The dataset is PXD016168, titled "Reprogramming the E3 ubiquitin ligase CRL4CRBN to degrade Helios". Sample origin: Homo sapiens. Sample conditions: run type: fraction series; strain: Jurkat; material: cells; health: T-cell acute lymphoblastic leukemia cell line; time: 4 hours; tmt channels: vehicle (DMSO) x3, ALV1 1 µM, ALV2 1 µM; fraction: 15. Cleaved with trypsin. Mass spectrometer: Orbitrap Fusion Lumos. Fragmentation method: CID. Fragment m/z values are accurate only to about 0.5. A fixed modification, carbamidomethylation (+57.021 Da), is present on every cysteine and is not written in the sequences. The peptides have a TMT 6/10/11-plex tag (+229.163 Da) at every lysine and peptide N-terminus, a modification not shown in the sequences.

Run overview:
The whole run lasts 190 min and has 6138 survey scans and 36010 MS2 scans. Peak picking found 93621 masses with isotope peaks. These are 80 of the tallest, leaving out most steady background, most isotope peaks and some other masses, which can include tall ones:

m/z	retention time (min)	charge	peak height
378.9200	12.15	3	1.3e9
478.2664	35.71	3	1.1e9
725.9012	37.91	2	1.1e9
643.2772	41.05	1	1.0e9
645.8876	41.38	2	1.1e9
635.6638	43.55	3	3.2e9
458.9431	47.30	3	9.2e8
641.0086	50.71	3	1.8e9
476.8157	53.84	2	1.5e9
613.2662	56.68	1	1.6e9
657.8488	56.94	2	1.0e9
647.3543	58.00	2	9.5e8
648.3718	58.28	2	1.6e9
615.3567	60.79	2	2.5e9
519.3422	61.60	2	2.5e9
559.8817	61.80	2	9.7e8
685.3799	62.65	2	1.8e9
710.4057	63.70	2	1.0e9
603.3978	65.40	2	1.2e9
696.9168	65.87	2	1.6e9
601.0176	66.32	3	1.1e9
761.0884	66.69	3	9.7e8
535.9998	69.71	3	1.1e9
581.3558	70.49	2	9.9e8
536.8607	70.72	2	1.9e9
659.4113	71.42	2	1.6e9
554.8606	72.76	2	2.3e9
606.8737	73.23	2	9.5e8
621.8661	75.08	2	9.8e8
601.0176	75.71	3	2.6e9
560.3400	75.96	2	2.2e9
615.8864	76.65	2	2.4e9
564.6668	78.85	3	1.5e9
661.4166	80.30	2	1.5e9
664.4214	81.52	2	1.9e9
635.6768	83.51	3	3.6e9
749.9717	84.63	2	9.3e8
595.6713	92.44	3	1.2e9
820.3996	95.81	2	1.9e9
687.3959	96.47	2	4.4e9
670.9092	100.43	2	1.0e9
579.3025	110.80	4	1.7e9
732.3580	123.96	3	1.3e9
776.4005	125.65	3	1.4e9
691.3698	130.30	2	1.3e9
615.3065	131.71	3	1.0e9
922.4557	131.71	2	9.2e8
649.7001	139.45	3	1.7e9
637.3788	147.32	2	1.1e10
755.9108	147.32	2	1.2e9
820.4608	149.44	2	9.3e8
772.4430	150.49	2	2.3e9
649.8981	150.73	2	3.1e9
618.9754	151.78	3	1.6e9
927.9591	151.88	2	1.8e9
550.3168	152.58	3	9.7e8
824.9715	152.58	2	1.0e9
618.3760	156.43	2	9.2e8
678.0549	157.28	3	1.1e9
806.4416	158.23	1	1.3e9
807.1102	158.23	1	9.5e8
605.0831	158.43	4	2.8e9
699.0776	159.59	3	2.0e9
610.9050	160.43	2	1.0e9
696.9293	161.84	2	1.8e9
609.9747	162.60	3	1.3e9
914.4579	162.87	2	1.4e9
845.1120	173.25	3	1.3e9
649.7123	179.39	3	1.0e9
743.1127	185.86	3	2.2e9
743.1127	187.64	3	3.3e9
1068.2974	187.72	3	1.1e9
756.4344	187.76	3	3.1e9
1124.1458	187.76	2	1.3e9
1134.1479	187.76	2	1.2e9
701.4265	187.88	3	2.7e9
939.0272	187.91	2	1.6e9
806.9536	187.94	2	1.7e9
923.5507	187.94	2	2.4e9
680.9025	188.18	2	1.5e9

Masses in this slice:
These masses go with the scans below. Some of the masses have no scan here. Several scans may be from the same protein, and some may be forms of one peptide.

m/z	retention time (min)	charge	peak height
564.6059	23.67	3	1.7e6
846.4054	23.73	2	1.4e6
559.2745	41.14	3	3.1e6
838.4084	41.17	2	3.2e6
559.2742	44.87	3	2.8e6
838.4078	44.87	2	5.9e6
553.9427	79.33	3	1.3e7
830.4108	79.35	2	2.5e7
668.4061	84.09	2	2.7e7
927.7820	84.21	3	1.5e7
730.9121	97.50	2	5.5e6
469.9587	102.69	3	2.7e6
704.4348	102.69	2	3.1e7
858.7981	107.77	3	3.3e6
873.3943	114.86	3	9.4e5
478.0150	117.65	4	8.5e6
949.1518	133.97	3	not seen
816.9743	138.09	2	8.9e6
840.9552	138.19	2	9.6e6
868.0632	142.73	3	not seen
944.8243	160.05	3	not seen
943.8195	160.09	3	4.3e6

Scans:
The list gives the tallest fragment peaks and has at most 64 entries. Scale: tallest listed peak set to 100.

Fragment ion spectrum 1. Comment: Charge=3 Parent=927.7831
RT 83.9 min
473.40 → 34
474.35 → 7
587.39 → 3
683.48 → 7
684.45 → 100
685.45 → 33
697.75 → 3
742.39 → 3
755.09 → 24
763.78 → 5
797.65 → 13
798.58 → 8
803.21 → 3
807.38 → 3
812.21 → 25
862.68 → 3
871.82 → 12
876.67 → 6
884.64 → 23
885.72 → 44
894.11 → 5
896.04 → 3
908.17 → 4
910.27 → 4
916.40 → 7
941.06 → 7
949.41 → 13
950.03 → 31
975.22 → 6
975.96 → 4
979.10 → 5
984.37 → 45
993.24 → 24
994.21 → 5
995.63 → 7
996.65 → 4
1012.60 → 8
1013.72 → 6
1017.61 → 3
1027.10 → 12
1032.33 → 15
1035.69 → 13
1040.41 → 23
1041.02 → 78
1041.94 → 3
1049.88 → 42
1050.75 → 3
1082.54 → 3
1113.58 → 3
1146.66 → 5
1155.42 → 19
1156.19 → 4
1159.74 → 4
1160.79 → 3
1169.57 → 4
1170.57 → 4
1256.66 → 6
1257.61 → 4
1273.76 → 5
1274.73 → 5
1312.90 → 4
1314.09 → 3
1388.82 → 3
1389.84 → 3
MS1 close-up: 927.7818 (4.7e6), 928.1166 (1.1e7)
Marked peaks:
ion	m/z
y2+	473.40
y2+ 13C	474.35
y3+	587.39
y4+	684.45
y4+ 13C	685.45
b12++	755.09
y5+	797.65
y5+ 13C	798.58
b13++	812.21
y6+	884.64
b14++	885.72
y14++	894.11
b15++	949.41
b16++	993.24
y7+	1012.60
y7+ 13C	1013.72
y16++	1017.61
b17-H2O++	1040.41
b17++	1049.88
b8+	1082.54
b19++	1155.42
y8+	1159.74
y8+ 13C	1160.79
b9+	1169.57
b9+ 13C	1170.57
y9+	1273.76
y9+ 13C	1274.73
y10+	1388.82
y10+ 13C	1389.84
Ranked matches:
1. GSWTSCSSSSHDNFQSLPNPK | firm

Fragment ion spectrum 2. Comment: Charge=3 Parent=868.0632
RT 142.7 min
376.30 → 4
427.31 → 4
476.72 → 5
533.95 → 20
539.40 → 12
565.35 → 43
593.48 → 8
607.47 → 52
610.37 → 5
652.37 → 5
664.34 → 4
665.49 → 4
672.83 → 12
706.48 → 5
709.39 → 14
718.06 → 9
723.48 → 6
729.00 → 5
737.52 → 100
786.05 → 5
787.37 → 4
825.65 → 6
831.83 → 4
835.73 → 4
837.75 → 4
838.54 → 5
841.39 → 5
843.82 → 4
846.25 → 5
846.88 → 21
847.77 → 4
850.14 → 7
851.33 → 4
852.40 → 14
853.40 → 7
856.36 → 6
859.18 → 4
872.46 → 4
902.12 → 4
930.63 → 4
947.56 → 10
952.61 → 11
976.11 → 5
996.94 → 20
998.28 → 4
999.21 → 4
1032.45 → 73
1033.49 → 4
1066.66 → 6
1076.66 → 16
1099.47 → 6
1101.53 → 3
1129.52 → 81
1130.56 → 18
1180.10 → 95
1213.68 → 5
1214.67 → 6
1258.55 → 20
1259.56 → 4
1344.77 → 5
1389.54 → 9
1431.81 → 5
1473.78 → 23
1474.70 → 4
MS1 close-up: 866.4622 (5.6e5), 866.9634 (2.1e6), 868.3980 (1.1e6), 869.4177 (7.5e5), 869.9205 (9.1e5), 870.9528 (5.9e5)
Marked peaks:
ion	m/z
b5++	427.31
b7++	533.95
b3+	593.48
b8++	607.47
y5+	652.37
b9++	672.83
b4+	706.48
y6+	709.39
b10++	737.52
b11++	786.05
y7+	872.46
b13++	947.56
b6+	952.61
b14++	976.11
y8+	1032.45
y8+ 13C	1033.49
b7+	1066.66
b16++	1099.47
y9+	1129.52
y9+ 13C	1130.56
b8+	1213.68
b18++	1214.67
y10+	1258.55
y10+ 13C	1259.56
b9+	1344.77
y11+	1389.54
b10+	1473.78
b10+ 13C	1474.70
Ranked matches:
1. HPEIFVNFMEPCYGSCTER | firm

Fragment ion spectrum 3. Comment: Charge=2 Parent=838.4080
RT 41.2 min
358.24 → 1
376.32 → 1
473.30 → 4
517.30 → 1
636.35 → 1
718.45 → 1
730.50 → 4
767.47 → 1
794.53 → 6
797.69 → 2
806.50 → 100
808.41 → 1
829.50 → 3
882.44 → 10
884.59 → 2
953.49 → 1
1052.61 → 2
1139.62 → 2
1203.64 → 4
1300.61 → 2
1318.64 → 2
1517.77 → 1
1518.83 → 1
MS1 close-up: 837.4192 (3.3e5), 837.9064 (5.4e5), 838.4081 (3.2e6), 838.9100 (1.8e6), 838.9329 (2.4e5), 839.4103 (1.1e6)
Marked peaks:
ion	m/z
y1+	376.32
b2+	473.30
b3+	636.35
y5+	794.53
parent-H2O++	829.50
b5+	882.44
b6+	953.49
y8+	1203.64
Ranked matches:
1. QDYMDAM[+15.9949]AEK | firm

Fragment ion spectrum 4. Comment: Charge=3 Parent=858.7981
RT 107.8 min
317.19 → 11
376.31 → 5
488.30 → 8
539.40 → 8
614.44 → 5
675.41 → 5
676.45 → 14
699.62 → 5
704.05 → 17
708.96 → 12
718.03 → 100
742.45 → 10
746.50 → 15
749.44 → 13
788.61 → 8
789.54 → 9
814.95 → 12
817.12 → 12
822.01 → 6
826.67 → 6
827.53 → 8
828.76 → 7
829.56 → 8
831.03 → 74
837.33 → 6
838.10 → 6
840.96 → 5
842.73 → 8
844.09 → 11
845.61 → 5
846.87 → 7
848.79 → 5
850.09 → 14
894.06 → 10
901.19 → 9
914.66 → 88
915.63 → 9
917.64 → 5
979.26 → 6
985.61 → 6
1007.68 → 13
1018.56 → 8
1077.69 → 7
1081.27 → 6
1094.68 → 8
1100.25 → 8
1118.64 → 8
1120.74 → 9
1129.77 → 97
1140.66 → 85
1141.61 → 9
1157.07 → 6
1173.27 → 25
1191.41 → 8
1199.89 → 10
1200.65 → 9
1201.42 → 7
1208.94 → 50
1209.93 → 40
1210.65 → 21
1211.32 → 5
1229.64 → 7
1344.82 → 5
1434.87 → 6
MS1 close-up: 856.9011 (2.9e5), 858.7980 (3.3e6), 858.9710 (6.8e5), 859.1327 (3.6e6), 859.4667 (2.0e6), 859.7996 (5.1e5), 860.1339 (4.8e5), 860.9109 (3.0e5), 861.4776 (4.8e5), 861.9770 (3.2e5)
Marked peaks:
ion	m/z
b1+	317.19
b5+	675.41
b10++	718.03
y8+	746.50
y13++	749.44
b6+	788.61
y14++	814.95
b12-H2O++	822.01
b7-H2O+	827.53
b12++	831.03
b7+	845.61
y16++	894.06
y10+	914.66
y10+ 13C	915.63
y18++	979.26
y19++	1007.68
b9+	1077.69
y20++	1081.27
y21-H2O++	1120.74
y21++	1129.77
y12+	1140.66
y12+ 13C	1141.61
b20++	1157.07
b10+	1434.87
Ranked matches:
1. SPFGGLGTMKPEPAPTSAGASR | firm

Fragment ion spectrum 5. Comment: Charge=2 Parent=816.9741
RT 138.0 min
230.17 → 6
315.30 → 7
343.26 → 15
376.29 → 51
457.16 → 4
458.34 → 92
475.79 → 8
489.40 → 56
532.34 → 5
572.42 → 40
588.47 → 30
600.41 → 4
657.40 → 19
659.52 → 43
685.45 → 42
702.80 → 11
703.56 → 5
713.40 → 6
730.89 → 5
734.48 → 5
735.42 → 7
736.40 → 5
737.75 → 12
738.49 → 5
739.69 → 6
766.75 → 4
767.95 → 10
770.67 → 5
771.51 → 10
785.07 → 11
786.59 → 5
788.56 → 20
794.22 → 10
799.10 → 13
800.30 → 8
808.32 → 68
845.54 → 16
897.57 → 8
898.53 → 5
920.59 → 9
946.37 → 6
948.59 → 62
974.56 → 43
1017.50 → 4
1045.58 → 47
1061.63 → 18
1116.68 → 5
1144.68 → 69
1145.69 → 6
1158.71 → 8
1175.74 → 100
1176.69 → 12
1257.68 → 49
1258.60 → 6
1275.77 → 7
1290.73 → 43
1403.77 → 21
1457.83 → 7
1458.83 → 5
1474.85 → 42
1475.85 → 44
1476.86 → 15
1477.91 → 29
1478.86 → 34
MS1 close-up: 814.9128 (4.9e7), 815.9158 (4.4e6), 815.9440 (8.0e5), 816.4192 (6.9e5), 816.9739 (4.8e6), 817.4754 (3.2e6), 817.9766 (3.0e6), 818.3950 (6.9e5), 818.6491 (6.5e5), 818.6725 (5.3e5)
Marked peaks:
ion	m/z
a1+	315.30
b1+	343.26
y1+	376.29
b2+	458.34
y2+	489.40
b3+	572.42
y3+	588.47
a4+	657.40
y4+	659.52
b4+	685.45
y5-H2O+	770.67
y5-NH3+	771.51
y5+	788.56
parent-H2O++	808.32
b5+	845.54
y6+	948.59
b6+	974.56
a7+	1017.50
b7+	1045.58
y7+	1061.63
a8+	1116.68
b8+	1144.68
b8+ 13C	1145.69
y8-NH3+	1158.71
y8+	1175.74
y8+ 13C	1176.69
b9+	1257.68
b9+ 13C	1258.60
y9+	1290.73
Ranked matches:
1. LDNICEAVLK | firm

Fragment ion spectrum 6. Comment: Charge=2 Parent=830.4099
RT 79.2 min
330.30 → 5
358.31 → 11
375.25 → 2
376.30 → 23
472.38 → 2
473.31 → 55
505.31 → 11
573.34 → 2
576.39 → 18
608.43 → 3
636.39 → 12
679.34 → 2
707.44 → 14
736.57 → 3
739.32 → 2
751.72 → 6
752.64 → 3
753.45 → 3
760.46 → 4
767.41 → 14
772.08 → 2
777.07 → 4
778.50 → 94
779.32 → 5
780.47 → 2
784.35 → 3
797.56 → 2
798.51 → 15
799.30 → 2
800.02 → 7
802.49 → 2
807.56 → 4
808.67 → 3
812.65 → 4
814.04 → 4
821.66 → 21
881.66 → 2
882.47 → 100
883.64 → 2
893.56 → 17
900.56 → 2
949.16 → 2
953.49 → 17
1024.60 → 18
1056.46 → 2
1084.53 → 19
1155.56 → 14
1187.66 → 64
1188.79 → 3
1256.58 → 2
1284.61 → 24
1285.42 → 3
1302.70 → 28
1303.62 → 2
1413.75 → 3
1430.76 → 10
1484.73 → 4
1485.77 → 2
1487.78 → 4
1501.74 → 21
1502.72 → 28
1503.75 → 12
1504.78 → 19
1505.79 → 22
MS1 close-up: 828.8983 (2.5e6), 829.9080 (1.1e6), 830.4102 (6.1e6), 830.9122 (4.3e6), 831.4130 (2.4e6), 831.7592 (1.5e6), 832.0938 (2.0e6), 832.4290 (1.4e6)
Compared with scan 3, this peptide measures about 16.00 Da lighter. Recurring here: that scan's b2+, b3+, b5+, b6+ and y1+. Shifted by that mass: scan 3's y5+ to 778.50, y8+ to 1187.66.
Marked peaks:
ion	m/z
a1+	330.30
b1+	358.31
y1+	376.30
b2+	473.31
y2+	505.31
y3+	576.39
a3+	608.43
b3+	636.39
y4+	707.44
a4+	739.32
y5-H2O+	760.46
b4+	767.41
y5+	778.50
y5+ 13C	779.32
parent-H2O++	821.66
b5+	882.47
b5+ 13C	883.64
y6+	893.56
b6+	953.49
y7+	1024.60
a7+	1056.46
b7+	1084.53
b8+	1155.56
y8+	1187.66
y8+ 13C	1188.79
b9+	1284.61
b9+ 13C	1285.42
y9+	1302.70
y9+ 13C	1303.62
Ranked matches:
1. QDYMDAMAEK | firm

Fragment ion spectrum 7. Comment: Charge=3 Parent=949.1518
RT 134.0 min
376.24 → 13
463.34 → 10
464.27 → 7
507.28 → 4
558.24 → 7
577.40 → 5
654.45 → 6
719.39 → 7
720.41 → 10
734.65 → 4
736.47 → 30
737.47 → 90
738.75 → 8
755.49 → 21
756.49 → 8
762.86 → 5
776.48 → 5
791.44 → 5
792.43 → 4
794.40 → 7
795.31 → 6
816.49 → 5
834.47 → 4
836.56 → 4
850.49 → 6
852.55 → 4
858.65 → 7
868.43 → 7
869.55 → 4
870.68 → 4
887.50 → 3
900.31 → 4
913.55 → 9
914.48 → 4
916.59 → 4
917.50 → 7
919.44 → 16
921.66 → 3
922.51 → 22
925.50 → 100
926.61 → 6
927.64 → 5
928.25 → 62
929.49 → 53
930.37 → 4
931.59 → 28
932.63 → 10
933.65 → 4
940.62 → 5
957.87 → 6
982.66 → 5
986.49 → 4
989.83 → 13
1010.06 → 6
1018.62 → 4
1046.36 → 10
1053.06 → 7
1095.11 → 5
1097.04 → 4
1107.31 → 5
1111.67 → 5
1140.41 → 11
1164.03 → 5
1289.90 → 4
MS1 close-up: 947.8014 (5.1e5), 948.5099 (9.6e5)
Marked peaks:
ion	m/z
y1+	376.24
y2+	507.28
b3+	558.24
y3+	654.45
b11++	737.47
y4+	755.49
y4+ 13C	756.49
b12++	794.40
y12++	836.56
y5-H2O+	850.49
y5+	868.43
y5+ 13C	869.55
y6+	982.66
b15++	989.83
b16++	1046.36
y7+	1111.67
Ranked matches:
1. RGDQIM[+15.9949]EVNGQNFENITFMK | firm

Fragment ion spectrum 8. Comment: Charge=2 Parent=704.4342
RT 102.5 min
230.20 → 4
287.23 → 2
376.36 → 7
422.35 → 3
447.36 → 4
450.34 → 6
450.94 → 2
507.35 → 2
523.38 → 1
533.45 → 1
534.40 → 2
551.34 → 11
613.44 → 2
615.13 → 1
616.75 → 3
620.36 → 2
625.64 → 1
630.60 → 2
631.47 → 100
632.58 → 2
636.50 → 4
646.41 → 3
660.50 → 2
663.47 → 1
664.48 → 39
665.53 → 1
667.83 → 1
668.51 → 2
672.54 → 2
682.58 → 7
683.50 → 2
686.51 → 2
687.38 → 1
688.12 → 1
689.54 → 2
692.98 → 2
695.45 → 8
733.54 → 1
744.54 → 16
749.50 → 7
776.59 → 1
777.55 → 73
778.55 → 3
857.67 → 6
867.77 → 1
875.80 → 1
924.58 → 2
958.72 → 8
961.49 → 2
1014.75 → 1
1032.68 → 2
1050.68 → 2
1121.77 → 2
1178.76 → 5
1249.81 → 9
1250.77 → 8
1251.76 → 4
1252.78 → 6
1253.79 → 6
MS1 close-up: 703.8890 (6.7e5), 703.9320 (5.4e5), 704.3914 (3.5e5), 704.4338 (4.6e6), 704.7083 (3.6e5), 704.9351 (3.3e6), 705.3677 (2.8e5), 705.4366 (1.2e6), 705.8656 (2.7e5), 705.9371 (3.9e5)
Marked peaks:
ion	m/z
b1+	287.23
y1+	376.36
a2+	422.35
y2+	447.36
b2+	450.34
a3+	523.38
y3+	534.40
b3+	551.34
y4+	631.47
y4+ 13C	632.58
a4+	636.50
b4-H2O+	646.41
b4+	664.48
b4+ 13C	665.53
y5+	744.54
a5+	749.50
b5+	777.55
b5+ 13C	778.55
y6+	857.67
y7+	958.72
b8+	1032.68
y8+	1121.77
Ranked matches:
1. GYTLIPSAK | firm

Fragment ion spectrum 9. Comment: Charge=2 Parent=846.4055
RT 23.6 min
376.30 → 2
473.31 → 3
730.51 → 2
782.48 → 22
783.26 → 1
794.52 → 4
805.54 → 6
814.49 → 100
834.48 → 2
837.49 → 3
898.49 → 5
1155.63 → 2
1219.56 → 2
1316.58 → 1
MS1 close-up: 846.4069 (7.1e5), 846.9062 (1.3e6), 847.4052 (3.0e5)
Compared with scan 3, the neutral mass is about 15.99 Da heavier. Recurring here: that scan's b2+, y1+ and y5+. Moved by the same mass: that scan's b5+ to 898.49, y8+ to 1219.56.
Marked peaks:
ion	m/z
y1+	376.30
b2+	473.31
y5+	794.52
parent-H2O++	837.49
b5+	898.49
y8+	1219.56
Ranked matches:
1. QDYM[+15.9949]DAM[+15.9949]AEK | good

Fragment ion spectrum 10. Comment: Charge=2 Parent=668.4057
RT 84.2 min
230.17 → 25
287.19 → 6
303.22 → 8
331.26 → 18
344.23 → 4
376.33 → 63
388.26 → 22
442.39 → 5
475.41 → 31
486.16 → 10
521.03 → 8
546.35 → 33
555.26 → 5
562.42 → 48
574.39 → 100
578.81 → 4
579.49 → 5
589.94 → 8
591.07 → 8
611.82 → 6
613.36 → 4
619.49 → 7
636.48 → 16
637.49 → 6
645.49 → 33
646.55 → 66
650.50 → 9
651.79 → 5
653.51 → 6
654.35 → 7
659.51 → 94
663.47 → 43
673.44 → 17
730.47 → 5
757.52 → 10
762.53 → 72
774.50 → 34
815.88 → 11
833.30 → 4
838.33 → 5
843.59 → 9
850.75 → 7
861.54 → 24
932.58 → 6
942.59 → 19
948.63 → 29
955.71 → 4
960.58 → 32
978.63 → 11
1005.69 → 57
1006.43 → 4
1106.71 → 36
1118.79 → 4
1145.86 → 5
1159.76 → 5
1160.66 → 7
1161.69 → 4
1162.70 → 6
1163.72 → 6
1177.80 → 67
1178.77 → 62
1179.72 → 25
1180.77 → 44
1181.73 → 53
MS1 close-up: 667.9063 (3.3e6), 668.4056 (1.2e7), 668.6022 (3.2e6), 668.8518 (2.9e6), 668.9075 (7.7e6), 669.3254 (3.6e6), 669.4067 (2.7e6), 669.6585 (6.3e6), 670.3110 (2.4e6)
Marked peaks:
ion	m/z
a1+	303.22
b1+	331.26
y1+	376.33
b2+	388.26
y2+	475.41
a3+	546.35
y3+	562.42
b3+	574.39
parent-H2O++	659.51
y4+	663.47
b4+	673.44
y5+	762.53
b5+	774.50
b6-H2O+	843.59
b6+	861.54
a7+	932.58
b7-H2O+	942.59
y6+	948.63
b7+	960.58
y7+	1005.69
Ranked matches:
1. TGWVTSVK | firm

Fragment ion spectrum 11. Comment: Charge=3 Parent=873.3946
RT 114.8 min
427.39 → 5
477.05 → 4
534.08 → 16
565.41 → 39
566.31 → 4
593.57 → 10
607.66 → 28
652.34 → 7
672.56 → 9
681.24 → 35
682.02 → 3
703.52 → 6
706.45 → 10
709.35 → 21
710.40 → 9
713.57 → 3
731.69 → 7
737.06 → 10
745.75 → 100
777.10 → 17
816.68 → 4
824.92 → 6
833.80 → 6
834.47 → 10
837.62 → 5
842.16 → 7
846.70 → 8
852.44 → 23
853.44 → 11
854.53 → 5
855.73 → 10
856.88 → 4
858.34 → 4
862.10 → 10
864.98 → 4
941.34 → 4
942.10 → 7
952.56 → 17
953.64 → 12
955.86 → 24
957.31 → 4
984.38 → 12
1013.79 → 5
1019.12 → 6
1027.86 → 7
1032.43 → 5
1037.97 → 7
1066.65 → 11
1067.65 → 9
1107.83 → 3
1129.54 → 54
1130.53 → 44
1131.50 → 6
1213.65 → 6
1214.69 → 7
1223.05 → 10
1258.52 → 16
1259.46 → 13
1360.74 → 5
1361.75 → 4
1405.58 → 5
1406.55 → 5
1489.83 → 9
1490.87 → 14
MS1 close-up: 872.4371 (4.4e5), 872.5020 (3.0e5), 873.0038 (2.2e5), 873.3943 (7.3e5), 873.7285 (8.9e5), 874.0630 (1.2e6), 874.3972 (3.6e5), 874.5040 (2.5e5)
Against scan 2, the neutral mass is about 15.99 Da heavier. Recurring here: scan 2's b7+, b7++, b8++, y5+, y6+, y8+, y9+ and y10+. Shifted by that mass, divided by the ion's charge: that scan's b9+ to 1360.74, b9++ to 681.24, b10+ to 1489.83, b10++ to 745.75, b13++ to 955.86.
Marked peaks:
ion	m/z
b5++	427.39
b6++	477.05
b7++	534.08
b8++	607.66
y5+	652.34
b9++	681.24
y11++	703.52
b4+	706.45
y6+	709.35
y6+ 13C	710.40
b10++	745.75
y12++	777.10
y13-H2O++	824.92
y13++	833.80
b12-H2O++	864.98
b6+	952.56
b6+ 13C	953.64
b13++	955.86
b14++	984.38
y8+	1032.43
b7+	1066.65
b7+ 13C	1067.65
y9+	1129.54
y9+ 13C	1130.53
y10+	1258.52
y10+ 13C	1259.46
b9+	1360.74
b9+ 13C	1361.75
y11+	1405.58
y11+ 13C	1406.55
b10+	1489.83
Ranked matches:
1. HPEIFVNFM[+15.9949]EPCYGSCTER | firm

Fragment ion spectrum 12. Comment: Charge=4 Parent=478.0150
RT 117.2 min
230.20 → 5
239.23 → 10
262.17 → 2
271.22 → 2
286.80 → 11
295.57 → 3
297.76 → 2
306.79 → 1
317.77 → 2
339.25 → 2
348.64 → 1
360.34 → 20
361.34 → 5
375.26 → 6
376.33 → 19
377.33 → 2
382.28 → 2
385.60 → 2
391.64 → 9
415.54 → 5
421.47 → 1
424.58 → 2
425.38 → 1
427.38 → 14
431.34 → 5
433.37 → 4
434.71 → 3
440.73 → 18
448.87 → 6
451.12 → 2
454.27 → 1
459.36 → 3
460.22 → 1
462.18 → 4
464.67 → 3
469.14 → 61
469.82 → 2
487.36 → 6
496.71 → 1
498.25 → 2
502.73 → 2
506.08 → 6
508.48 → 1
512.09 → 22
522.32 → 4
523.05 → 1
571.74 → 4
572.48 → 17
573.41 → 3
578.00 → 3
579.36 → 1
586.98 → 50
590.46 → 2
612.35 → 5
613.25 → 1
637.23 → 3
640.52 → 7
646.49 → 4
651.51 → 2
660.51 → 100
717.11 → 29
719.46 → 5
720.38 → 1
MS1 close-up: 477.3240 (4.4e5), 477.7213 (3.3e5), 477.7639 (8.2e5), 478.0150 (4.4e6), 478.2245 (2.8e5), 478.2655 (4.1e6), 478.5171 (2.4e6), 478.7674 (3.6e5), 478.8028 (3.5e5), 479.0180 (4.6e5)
Marked peaks:
ion	m/z
y2++	239.23
y1+	376.33
y1+ 13C	377.33
b8+++	391.64
b9+++	440.73
b6++	448.87
y2-H2O+	459.36
y2-H2O+ 13C	460.22
b11+++	512.09
b7++	522.32
y3-H2O+ or y7-NH3++	572.48
b8++	586.98
b4+	612.35
b4+ 13C	613.25
b9++	660.51
b10++	717.11
Ranked matches:
1. SHSAHFFEFLTK | firm

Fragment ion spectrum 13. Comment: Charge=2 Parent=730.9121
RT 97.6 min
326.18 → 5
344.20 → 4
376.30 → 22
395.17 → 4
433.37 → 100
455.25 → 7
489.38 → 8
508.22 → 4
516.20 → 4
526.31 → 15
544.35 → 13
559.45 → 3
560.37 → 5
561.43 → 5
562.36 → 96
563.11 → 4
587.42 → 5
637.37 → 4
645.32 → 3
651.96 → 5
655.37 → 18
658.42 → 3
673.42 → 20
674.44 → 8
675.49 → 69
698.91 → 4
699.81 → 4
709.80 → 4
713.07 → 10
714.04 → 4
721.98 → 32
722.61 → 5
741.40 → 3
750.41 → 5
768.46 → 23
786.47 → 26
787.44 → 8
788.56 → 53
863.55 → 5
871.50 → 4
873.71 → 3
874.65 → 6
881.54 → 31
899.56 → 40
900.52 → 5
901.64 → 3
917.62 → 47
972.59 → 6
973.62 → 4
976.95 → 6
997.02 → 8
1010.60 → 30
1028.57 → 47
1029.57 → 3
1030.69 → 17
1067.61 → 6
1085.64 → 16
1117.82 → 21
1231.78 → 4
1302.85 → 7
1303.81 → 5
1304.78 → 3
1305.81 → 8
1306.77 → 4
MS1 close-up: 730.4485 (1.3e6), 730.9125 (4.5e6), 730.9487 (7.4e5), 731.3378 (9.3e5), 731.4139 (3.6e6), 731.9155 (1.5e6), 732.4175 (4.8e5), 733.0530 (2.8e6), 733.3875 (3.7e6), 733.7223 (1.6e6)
Marked peaks:
ion	m/z
y1+	376.30
y2+	433.37
b3-H2O+	526.31
b3+	544.35
y3+	562.36
b4-H2O+	655.37
y4-NH3+	658.42
b4+	673.42
b4+ 13C	674.44
y4+	675.49
parent-H2O++	721.98
b5-H2O+	768.46
b5+	786.47
b5+ 13C	787.44
y5+	788.56
b6-H2O+	881.54
b6+	899.56
y6+	917.62
b7-H2O+	1010.60
b7+	1028.57
b7+ 13C	1029.57
b8-H2O+	1067.61
b8+	1085.64
Ranked matches:
1. CPGEIIEGK | good

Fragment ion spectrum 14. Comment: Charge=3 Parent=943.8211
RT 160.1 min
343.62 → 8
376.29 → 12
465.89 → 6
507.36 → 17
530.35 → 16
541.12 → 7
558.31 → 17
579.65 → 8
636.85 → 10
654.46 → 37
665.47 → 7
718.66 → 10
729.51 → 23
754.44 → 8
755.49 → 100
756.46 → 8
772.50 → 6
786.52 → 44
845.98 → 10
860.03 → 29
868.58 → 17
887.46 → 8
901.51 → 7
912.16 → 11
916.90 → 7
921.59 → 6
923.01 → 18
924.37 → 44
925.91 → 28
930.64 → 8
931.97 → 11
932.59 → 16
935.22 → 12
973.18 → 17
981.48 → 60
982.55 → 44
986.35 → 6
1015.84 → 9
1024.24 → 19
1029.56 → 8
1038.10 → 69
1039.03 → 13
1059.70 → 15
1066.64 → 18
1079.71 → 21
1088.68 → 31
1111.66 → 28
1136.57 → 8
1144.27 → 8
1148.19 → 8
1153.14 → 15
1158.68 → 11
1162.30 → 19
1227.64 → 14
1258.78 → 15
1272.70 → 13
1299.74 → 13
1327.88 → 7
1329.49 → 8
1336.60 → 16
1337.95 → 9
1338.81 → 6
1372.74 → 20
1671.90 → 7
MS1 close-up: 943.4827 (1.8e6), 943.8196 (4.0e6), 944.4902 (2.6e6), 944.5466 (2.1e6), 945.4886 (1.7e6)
Against scan 7, the neutral mass is about 15.99 Da lighter. The peaks in common include that scan's b3+, y1+, y2+, y3+, y4+, y5+ and y7+. Shifted by that mass, divided by the ion's charge: that scan's b11++ to 729.51, b12++ to 786.52, b15++ to 981.48, b16++ to 1038.10.
Marked peaks:
ion	m/z
b4++	343.62
y1+	376.29
b6++	465.89
y2+	507.36
a3+ or b7++	530.35
b3+	558.31
b9++	636.85
y3+	654.46
b10++	665.47
b11++	729.51
y4+	755.49
y4+ 13C	756.46
b12++	786.52
b13++	860.03
y5+	868.58
b14++	924.37
b6+	930.64
b15++	981.48
b16++	1038.10
b7+	1059.70
b17-H2O++	1079.71
b17++	1088.68
y7+	1111.66
y17++	1136.57
b18-H2O++	1153.14
b8+	1158.68
b18++	1162.30
b19++	1227.64
y8+	1258.78
b9+	1272.70
y9+	1372.74
y12+	1671.90
Ranked matches:
1. RGDQIMEVNGQNFENITFMK | firm

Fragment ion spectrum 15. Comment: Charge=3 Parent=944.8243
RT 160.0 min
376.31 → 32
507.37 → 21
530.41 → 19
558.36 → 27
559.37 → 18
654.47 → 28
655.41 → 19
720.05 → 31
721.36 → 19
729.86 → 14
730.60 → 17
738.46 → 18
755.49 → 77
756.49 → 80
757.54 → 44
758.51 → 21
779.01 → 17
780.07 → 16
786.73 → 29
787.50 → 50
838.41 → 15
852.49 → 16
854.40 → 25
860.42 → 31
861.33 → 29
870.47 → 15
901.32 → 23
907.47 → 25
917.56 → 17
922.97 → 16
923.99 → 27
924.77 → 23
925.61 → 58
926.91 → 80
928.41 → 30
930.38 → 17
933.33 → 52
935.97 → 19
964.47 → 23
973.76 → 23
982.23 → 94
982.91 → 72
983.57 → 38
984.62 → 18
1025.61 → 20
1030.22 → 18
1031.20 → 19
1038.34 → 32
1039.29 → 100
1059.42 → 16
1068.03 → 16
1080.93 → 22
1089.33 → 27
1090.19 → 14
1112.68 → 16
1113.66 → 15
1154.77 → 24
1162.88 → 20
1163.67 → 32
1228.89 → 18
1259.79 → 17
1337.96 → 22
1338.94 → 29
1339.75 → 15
Marked peaks:
ion	m/z
y1+	376.31
y2+	507.37
b7++ or a3+	530.41
b3+	558.36
y3+	654.47
b11++	729.86
y4-NH3+	738.46
y4+	755.49
b12++	786.73
b13++	860.42
b15++	982.23
y6+	983.57
y6+ 13C	984.62
b16++	1038.34
b17++	1089.33
y7+	1112.68
b18++	1162.88
y8+	1259.79
Ranked matches:
1. RGDQIMEVNGQNFEN[+0.9840]ITFMK as its M+2 isotope | tentative
2. RGDQIMEVN[+0.9840]GQNFENITFMK as its M+2 isotope | speculative
3. RGDQIMEVNGQNFENITFMK as its M+3 isotope | speculative

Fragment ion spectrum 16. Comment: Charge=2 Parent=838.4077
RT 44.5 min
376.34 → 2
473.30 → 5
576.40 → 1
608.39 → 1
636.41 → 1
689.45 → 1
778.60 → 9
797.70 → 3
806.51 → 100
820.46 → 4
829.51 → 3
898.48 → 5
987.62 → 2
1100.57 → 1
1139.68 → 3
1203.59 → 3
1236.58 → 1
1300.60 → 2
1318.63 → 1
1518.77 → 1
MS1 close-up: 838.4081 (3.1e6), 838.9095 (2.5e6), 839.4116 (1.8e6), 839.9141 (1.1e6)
Same precursor as scan 3, but 3 min later. A modification may sit on another residue here, which would move the fragments between the two sites. Recurring here: scan 3's b2+, b3+, y1+ and y8+.
Marked peaks:
ion	m/z
y1+	376.34
b2+	473.30
y3+	576.40
a3+	608.39
b3+	636.41
y4-H2O+	689.45
y5+	778.60
parent-H2O++	829.51
b5+	898.48
b7+	1100.57
y8+	1203.59
y9+	1318.63
Ranked matches:
1. QDYM[+15.9949]DAMAEK | firm

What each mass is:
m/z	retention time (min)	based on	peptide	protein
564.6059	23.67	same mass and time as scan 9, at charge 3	QDYM[+15.9949]DAM[+15.9949]AEK	PRKRIP1
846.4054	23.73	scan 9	QDYM[+15.9949]DAM[+15.9949]AEK	PRKRIP1
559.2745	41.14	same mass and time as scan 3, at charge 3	QDYMDAM[+15.9949]AEK	PRKRIP1
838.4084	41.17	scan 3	QDYMDAM[+15.9949]AEK	PRKRIP1
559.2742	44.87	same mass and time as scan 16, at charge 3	QDYM[+15.9949]DAMAEK	PRKRIP1
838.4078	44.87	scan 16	QDYM[+15.9949]DAMAEK	PRKRIP1
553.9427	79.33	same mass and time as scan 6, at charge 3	QDYMDAMAEK	PRKRIP1
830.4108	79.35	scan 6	QDYMDAMAEK	PRKRIP1
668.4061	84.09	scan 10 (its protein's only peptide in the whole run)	TGWVTSVK	WDR12 (rests on one peptide)
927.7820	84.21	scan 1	GSWTSCSSSSHDNFQSLPNPK	RAPGEF6
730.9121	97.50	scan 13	CPGEIIEGK	DDTL
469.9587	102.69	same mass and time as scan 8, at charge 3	GYTLIPSAK	RAPGEF6
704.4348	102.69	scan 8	GYTLIPSAK	RAPGEF6
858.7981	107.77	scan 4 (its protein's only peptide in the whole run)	SPFGGLGTMKPEPAPTSAGASR	TNRC18 (rests on one peptide)
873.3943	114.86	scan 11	HPEIFVNFM[+15.9949]EPCYGSCTER	NUP214
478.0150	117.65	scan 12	SHSAHFFEFLTK	DDTL (or a close relative)
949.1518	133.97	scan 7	RGDQIM[+15.9949]EVNGQNFENITFMK	RAPGEF6
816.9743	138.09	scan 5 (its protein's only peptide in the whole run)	LDNICEAVLK	CHD7 (rests on one peptide)
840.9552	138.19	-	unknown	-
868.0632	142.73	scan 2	HPEIFVNFMEPCYGSCTER	NUP214
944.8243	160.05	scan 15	RGDQIMEVNGQNFEN[+0.9840]ITFMK as its M+2 isotope (uncertain)	RAPGEF6
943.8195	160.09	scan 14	RGDQIMEVNGQNFENITFMK	RAPGEF6

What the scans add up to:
- Scans 1, 7, 8, 14 and 15: 3 peptides of Rap guanine nucleotide exchange factor 6 (RAPGEF6, Q8TEU7). These scans cover residues 574-593, 1249-1257 and 1363-1383 of its 1601 residues.
- Scans 12 and 13: 2 peptides of D-dopachrome decarboxylase-like protein (DDTL, A6NHG4). These scans cover residues 76-87 and 112-120 of its 134 residues. 1 of the peptides could also come from a close relative.